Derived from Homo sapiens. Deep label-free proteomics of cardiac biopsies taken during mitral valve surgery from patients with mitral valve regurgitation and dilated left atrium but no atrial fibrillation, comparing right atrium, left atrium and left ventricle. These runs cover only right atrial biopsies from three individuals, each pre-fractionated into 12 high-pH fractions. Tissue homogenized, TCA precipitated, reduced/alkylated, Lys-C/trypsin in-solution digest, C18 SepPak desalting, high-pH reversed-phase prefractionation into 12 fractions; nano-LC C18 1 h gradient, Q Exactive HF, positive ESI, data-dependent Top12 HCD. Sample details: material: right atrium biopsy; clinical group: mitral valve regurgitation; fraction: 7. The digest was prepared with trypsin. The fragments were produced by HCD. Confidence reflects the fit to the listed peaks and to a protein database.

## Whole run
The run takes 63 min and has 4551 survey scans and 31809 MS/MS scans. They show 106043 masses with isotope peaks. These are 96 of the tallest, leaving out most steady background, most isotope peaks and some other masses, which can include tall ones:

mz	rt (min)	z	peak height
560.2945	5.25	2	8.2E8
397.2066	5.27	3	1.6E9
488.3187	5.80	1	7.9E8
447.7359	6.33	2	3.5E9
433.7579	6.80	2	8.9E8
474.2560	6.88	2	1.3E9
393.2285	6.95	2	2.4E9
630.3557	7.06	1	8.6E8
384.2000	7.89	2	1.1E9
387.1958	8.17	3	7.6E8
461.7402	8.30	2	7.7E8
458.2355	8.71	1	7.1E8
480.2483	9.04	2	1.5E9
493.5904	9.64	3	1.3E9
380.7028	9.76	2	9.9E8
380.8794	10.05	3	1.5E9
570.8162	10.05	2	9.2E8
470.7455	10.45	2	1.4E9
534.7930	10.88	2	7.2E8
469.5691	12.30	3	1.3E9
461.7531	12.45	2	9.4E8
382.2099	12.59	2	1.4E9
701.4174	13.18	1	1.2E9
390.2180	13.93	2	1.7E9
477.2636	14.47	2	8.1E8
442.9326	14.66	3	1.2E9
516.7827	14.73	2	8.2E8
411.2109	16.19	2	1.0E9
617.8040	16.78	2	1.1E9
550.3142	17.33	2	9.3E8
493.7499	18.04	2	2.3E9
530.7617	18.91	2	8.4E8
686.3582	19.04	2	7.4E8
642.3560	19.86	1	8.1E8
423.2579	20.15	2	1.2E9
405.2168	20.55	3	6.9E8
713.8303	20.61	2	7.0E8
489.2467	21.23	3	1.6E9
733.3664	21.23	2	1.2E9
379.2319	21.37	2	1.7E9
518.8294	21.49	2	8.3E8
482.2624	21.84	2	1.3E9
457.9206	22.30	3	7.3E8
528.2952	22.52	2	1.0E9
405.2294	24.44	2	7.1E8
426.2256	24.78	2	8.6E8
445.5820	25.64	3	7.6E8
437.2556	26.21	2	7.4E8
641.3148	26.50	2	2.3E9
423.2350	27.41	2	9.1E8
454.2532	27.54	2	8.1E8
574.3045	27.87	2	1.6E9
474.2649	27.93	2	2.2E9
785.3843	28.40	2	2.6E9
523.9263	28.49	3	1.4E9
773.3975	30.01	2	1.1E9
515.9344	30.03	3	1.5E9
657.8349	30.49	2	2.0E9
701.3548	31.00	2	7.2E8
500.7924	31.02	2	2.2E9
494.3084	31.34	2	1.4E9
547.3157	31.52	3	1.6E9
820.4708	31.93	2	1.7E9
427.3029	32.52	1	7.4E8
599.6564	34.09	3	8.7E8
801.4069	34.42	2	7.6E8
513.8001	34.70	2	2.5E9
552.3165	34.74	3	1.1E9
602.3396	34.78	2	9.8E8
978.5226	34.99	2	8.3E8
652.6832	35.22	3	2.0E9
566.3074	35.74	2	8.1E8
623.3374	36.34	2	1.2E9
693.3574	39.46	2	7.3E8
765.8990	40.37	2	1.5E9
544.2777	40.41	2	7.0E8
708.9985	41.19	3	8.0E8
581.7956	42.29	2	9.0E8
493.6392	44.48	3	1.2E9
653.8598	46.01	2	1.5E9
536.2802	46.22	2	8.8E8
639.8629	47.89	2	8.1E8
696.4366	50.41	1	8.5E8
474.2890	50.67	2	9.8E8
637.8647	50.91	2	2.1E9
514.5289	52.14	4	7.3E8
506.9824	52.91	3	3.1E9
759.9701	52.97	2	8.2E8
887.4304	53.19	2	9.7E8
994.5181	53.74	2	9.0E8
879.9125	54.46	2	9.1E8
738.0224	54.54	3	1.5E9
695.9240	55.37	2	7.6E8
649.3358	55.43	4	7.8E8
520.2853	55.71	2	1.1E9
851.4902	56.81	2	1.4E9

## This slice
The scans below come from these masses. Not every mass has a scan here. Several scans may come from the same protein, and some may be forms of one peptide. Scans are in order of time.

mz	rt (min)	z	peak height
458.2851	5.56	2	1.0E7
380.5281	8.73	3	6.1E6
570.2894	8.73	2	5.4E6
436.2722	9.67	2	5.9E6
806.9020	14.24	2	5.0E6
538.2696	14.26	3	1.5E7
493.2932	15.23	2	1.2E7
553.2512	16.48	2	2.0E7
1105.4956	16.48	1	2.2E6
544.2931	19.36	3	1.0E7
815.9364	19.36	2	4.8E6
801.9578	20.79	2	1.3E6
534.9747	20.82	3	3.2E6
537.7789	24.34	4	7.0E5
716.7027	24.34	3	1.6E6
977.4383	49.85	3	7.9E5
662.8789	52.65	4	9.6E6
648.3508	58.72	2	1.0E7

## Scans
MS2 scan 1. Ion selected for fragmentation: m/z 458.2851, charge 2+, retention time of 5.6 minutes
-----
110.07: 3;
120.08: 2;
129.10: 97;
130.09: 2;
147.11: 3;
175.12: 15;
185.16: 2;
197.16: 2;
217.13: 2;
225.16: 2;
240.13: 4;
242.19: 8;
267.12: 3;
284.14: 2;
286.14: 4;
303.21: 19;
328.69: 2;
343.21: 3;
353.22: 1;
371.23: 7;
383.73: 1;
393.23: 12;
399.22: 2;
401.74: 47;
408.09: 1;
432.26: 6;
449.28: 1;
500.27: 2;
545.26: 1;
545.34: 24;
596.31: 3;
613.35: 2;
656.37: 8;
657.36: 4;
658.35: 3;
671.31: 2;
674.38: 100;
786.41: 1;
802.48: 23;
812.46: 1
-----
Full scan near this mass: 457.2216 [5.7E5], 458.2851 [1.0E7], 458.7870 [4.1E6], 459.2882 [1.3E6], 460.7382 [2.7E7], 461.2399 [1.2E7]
Peak identities:
ion	m/z
y1 +K	147.11
y2 +R	303.21
y3 +E	432.26
y4 +I	545.34
y5 +E	674.38
y6 +K	802.48
y6²⁺	401.74
b2 +LK	242.19
b3 +E	371.23
b5 +IE	613.35
y1-H2O	129.10
y1-NH3	130.09
y5-H2O	656.37
y5-NH3	657.36
y5-H2O²⁺	328.69
y6-NH3²⁺	393.23
b2-NH3	225.16
b3-H2O	353.22
parent-H2O²⁺	449.28
KEIE internal	500.27
ID: LKEIERK
Reliability: 0.80
Competing matches: IKELEKR - 0.10

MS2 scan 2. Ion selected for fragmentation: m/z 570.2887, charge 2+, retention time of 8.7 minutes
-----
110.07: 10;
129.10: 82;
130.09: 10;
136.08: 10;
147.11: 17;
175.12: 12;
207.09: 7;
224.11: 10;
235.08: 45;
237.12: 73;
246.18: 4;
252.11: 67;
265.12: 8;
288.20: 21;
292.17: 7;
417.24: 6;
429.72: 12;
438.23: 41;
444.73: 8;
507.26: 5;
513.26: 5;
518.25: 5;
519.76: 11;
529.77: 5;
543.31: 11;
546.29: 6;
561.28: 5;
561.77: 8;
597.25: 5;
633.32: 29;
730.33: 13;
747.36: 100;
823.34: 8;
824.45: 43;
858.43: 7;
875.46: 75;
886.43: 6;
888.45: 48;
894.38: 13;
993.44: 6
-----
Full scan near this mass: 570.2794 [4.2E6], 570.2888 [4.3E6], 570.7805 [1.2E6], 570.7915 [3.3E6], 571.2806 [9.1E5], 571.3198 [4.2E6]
Peak identities:
ion	m/z
y1 +R	175.12
y2 +L	288.20
y3 +E	417.24
y4 +E	546.29
y5 +S	633.32
y6 +N	747.36
y7 +K	875.46
y7²⁺	438.23
y8²⁺ +Y	519.76
b2 +TY	265.12
b4 +KN	507.26
y6-NH3	730.33
y7-NH3	858.43
y7-NH3²⁺	429.72
a2	237.12
parent-H2O²⁺	561.28
YK internal	292.17
Imm-Y	136.08
ID: TYKNSEELR
Reliability: 0.99
Competing matches: -
Protein: Proteasome inhibitor PI31 subunit (PSMF1, Q92530)

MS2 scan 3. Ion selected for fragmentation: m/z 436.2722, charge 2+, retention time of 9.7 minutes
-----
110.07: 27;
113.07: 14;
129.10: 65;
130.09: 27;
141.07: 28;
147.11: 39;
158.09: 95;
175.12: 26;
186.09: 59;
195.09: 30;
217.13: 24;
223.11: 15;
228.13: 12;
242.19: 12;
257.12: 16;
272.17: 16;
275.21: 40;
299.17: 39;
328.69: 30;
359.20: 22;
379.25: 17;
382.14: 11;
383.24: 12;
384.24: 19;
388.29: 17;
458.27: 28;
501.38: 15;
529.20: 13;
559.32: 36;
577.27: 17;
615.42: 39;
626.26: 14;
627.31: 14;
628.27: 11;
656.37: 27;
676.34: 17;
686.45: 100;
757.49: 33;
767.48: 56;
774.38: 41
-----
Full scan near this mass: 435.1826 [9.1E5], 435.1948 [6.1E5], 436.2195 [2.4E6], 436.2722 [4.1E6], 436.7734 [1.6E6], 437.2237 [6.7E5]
Peak identities:
ion	m/z
y1 +K	147.11
y2 +K	275.21
y3 +I	388.29
y4 +L	501.38
y5 +N	615.42
y6 +A	686.45
y7 +A	757.49
y7²⁺	379.25
b2 +NA	186.09
b3 +A	257.12
y1-H2O	129.10
y1-NH3	130.09
a2	158.09
NL internal	228.13
IK internal	242.19
ANL internal	299.17
ID: NAANLIKK
Reliability: 0.99
Competing matches: -
Protein: cGMP-dependent protein kinase 1 (PRKG1, Q13976)

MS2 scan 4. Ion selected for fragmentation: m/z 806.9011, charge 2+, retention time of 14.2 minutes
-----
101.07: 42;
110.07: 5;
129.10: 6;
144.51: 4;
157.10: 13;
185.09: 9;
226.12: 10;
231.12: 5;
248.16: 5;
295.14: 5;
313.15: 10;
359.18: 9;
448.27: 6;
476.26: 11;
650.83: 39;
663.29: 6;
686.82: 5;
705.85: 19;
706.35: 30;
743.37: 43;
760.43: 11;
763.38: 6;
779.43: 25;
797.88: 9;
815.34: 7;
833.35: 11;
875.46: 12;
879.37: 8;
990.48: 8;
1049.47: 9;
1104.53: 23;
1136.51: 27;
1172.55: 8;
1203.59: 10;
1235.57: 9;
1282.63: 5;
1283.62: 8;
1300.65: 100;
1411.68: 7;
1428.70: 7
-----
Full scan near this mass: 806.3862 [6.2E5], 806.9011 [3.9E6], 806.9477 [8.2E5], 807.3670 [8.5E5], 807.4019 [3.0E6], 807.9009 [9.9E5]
Peak identities:
ion	m/z
y2 +TK	248.16
y6	760.43
y7 +D	875.46
y8 +D	990.48
y9 +N	1104.53
y10 +V	1203.59
y11 +P	1300.65
y11²⁺	650.83
y12 +Q	1428.70
y13²⁺ +P	763.38
b2 +SP	185.09
b3 +Q	313.15
y1-H2O	129.10
y11-H2O	1282.63
y11-NH3	1283.62
y12-NH3	1411.68
y12-H2O²⁺	705.85
y12-NH3²⁺	706.35
b3-H2O	295.14
a2	157.10
PQ internal	226.12
Imm-Q	101.07
ID: SPQPVNDDNIRETK
Reliability: 0.99
Competing matches: -
Protein: Myopalladin (MYPN, Q86TC9)

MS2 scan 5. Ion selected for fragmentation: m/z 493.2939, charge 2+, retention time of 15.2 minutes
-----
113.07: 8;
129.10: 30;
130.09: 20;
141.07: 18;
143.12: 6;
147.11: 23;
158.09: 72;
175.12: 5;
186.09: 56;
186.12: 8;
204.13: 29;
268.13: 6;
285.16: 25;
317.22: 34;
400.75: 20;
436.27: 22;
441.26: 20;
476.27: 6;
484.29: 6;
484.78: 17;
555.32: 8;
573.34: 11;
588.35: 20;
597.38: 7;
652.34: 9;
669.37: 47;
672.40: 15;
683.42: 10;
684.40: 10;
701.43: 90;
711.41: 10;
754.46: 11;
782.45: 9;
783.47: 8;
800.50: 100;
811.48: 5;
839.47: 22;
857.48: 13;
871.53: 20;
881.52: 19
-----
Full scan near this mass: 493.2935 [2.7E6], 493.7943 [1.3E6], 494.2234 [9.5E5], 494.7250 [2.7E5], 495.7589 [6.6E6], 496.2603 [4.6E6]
Peak identities:
ion	m/z
y1 +K	147.11
y2 +G	204.13
y3 +L	317.22
y5 +RD	588.35
y6 +I	701.43
y7 +V	800.50
y7²⁺	400.75
y8 +A	871.53
y8²⁺	436.27
b2 +NA	186.09
b3 +V	285.16
b6 +IRD	669.37
b7 +L	782.45
b8 +G	839.47
y1-H2O	129.10
y1-NH3	130.09
y2-H2O	186.12
y6-H2O	683.42
y6-NH3	684.40
y7-NH3	783.47
b3-NH3	268.13
b6-NH3	652.34
a2	158.09
a7	754.46
a8	811.48
parent-H2O²⁺	484.29
parent-NH3²⁺	484.78
ID: NAVIRDLGK
Reliability: 0.99
Competing matches: -
Protein: Myopalladin (MYPN, Q86TC9)

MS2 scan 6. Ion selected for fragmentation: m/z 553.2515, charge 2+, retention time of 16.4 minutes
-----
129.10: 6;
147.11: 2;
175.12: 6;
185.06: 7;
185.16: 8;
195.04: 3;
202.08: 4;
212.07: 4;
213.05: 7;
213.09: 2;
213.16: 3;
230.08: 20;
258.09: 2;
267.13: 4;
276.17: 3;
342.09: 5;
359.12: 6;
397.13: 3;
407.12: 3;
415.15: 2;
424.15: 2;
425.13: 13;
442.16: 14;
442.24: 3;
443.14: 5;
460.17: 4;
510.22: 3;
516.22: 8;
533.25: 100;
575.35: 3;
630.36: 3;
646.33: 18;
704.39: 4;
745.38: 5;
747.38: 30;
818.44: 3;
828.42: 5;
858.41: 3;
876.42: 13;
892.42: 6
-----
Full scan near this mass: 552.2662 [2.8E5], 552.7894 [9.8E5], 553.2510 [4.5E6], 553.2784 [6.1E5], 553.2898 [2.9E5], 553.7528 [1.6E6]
Peak identities:
ion	m/z
y1 +R	175.12
y2 +T	276.17
y4 +PC(cam)	533.25
y4²⁺	267.13
y5 +I	646.33
y6 +T	747.38
y7 +E	876.42
b2 +DN	230.08
b3 +E	359.12
b4 +T	460.17
y4-NH3	516.22
y7-H2O	858.41
b2-H2O	212.07
b2-NH3	213.05
b3-NH3	342.09
b4-H2O	442.16
b4-NH3	443.14
a2	202.08
PC(cam) internal	258.09
ID: DNETIPC(cam)TR
Reliability: 0.99
Competing matches: -
Protein: Myopalladin (MYPN, Q86TC9)

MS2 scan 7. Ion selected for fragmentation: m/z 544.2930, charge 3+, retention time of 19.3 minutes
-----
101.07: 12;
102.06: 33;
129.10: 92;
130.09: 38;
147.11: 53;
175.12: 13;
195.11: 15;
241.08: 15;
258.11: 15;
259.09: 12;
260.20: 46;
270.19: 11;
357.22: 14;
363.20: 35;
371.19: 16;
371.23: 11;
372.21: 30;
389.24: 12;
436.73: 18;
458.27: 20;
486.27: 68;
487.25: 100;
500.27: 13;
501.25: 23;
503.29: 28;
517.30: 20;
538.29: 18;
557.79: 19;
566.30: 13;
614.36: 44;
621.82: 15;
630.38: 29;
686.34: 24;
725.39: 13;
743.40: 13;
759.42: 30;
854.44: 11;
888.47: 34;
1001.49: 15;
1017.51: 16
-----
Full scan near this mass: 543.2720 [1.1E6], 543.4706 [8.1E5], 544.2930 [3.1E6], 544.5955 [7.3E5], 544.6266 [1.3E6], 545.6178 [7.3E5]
Peak identities:
ion	m/z
y1 +K	147.11
y2 +L	260.20
y3 +E	389.24
y4 +Q	517.30
y5 +I	630.38
y6 +E	759.42
y7 +E	888.47
y8 +E	1017.51
b2 +RL	270.19
b3 +S	357.22
b4 +E	486.27
b5 +K	614.36
b6 +E	743.40
b6²⁺	372.21
b7²⁺ +E	436.73
b8 +E	1001.49
b8²⁺	501.25
b9²⁺ +I	557.79
b10²⁺ +Q	621.82
b11²⁺ +E	686.34
y1-H2O	129.10
y1-NH3	130.09
y3-H2O	371.23
y4-NH3	500.27
b6-H2O	725.39
b6-H2O²⁺	363.20
b7-H2O	854.44
a4	458.27
parent-H2O³⁺	538.29
EE-H2O internal	241.08
QE internal	258.11
EE internal	259.09
EIQ internal	371.19
Imm-Q	101.07
Imm-E	102.06
ID: RLSEKEEEIQELK
Reliability: 0.99
Competing matches: -
Protein: cGMP-dependent protein kinase 1 (PRKG1, Q13976)

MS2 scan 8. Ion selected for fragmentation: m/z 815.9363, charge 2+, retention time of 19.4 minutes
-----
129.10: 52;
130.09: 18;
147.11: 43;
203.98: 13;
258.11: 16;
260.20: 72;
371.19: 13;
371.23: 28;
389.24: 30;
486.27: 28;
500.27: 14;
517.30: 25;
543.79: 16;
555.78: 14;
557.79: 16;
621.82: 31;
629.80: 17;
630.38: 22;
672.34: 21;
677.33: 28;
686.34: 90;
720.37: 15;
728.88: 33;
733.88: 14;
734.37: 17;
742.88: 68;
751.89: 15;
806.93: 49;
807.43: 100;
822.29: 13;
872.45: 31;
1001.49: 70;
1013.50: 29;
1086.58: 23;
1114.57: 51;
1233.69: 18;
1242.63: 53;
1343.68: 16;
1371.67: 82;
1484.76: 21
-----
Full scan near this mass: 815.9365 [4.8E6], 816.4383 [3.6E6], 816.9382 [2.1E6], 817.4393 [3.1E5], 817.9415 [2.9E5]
The same neutral mass as scan 7, in a different charge state and at about the same time. The peaks in common include scan 7's b9²⁺, b10²⁺, b11²⁺, y1, y2, y3, y4 and y5.
Peak identities:
ion	m/z
y1 +K	147.11
y2 +L	260.20
y3 +E	389.24
y4 +Q	517.30
y5 +I	630.38
b4	486.27
b7 +KEE	872.45
b8 +E	1001.49
b9 +I	1114.57
b9²⁺	557.79
b10 +Q	1242.63
b10²⁺	621.82
b11 +E	1371.67
b11²⁺	686.34
b12 +L	1484.76
b12²⁺	742.88
y1-H2O	129.10
y1-NH3	130.09
y3-H2O	371.23
y4-NH3	500.27
y11-H2O	1343.68
y11-H2O²⁺	672.34
y12-H2O²⁺	728.88
b11-H2O²⁺	677.33
b12-H2O²⁺	733.88
b12-NH3²⁺	734.37
a9	1086.58
parent-H2O²⁺	806.93
parent-NH3²⁺	807.43
QE internal	258.11
EIQ internal	371.19
ID: RLSEKEEEIQELK
Reliability: 0.99
Competing matches: -
Protein: cGMP-dependent protein kinase 1 (PRKG1, Q13976)

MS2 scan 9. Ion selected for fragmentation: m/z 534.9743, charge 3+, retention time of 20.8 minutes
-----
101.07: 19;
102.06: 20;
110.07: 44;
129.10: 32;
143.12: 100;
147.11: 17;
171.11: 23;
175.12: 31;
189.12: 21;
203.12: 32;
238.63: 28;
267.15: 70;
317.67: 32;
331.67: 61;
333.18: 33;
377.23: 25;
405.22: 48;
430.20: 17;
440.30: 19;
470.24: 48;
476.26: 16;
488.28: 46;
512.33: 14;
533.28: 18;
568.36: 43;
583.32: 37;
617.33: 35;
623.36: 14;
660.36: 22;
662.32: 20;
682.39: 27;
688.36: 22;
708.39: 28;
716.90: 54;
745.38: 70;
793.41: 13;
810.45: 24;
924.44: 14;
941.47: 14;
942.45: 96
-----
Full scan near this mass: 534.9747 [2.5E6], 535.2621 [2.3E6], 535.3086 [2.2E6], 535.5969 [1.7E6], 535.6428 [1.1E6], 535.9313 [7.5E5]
Peak identities:
ion	m/z
y1 +K	147.11
y3 +GE	333.18
y4 +H	470.24
y5 +I	583.32
y6 +V	682.39
y7 +Q	810.45
y11²⁺	660.36
y12²⁺ +L	716.90
b2 +GL	171.11
b4 +LR	440.30
b5 +Q	568.36
y1-H2O	129.10
y7-NH3	793.41
y12-NH3²⁺	708.39
a2	143.12
Imm-Q	101.07
Imm-E	102.06
Imm-H	110.07
ID: GLLRQPQQVIHGEK
Reliability: 0.99
Competing matches: -
Protein: Integrin alpha-3 (ITGA3, P26006)

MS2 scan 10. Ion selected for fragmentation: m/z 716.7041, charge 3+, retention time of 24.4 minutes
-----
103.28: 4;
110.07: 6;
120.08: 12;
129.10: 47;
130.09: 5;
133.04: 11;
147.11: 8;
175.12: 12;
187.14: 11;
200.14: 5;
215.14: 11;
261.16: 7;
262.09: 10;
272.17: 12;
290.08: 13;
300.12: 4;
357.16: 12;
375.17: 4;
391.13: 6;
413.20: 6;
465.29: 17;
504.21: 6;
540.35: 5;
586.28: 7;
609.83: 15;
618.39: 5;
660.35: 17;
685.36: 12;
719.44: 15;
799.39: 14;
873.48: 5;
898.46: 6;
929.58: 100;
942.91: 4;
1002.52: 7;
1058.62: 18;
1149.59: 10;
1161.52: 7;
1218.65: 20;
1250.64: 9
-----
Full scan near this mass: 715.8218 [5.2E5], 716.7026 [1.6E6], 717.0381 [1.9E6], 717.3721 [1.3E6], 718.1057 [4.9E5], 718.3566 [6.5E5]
Peak identities:
ion	m/z
y1 +K	147.11
y2 +N	261.16
y7	873.48
y8 +E	1002.52
y9 +F	1149.59
y10 +T	1250.64
b2 +KA	200.14
b6	586.28
b8 +VN	799.39
b9 +V	898.46
y1-H2O	129.10
y1-NH3	130.09
Imm-F	120.08
ID: KAAAEDVNVTFEDQQKINK
Reliability: 0.99
Competing matches: -
Protein: Prefoldin subunit 4 (PFDN4, Q9NQP4)

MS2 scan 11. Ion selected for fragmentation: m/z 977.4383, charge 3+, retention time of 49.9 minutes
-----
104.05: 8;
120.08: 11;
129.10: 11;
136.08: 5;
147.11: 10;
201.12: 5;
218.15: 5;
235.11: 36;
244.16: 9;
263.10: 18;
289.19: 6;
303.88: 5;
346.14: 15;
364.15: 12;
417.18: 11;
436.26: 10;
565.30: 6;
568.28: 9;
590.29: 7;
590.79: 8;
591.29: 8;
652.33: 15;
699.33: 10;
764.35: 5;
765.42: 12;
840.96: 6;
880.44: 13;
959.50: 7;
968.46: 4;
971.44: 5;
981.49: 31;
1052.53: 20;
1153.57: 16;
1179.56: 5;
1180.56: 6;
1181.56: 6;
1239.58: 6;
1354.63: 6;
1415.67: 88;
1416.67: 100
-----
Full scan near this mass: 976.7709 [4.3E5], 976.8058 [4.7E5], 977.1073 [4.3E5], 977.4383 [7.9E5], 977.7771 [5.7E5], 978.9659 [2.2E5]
Peak identities: no assignments
ID: unassigned

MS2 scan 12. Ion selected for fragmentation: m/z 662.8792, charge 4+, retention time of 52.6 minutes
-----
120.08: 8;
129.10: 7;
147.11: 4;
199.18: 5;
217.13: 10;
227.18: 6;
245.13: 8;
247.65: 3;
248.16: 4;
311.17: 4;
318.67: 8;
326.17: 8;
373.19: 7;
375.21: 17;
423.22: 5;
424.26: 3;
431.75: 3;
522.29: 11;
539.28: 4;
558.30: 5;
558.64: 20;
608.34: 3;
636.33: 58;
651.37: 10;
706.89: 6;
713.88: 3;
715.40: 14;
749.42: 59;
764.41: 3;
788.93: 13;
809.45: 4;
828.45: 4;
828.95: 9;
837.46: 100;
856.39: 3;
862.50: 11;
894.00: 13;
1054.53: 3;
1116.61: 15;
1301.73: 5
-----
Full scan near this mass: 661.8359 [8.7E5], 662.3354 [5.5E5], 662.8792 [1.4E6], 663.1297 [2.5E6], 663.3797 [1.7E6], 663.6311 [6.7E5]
Peak identities: no assignments
ID: not identified

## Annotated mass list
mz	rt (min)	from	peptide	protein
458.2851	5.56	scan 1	LKEIERK (uncertain)	-
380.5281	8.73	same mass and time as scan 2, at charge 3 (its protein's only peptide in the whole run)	TYKNSEELR	PSMF1 (rests on one peptide)
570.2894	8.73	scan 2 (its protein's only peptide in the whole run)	TYKNSEELR	PSMF1 (rests on one peptide)
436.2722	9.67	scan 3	NAANLIKK	PRKG1
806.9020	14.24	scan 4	SPQPVNDDNIRETK	MYPN
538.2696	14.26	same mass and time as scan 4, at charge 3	SPQPVNDDNIRETK	MYPN
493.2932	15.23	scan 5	NAVIRDLGK	MYPN
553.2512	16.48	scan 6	DNETIPC(cam)TR	MYPN
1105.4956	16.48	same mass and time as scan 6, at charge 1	DNETIPC(cam)TR	MYPN
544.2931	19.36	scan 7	RLSEKEEEIQELK	PRKG1
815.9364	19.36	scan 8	RLSEKEEEIQELK	PRKG1
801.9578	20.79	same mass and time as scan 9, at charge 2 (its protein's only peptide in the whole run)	GLLRQPQQVIHGEK	ITGA3 (rests on one peptide)
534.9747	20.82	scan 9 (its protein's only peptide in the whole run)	GLLRQPQQVIHGEK	ITGA3 (rests on one peptide)
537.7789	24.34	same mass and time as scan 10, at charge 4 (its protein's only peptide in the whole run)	KAAAEDVNVTFEDQQKINK	PFDN4 (rests on one peptide)
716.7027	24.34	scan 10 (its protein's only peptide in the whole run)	KAAAEDVNVTFEDQQKINK	PFDN4 (rests on one peptide)
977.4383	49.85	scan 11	unknown	-
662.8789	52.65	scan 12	unknown	-
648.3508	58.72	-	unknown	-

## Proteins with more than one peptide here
- Scans 3, 7 and 8: 2 peptides of cGMP-dependent protein kinase 1 (PRKG1, Q13976). These scans cover residues 25-37 and 586-593 of its 671 residues.
- Scans 4, 5 and 6: 3 peptides of Myopalladin (MYPN, Q86TC9). These scans cover residues 867-889 and 1208-1216 of its 1320 residues.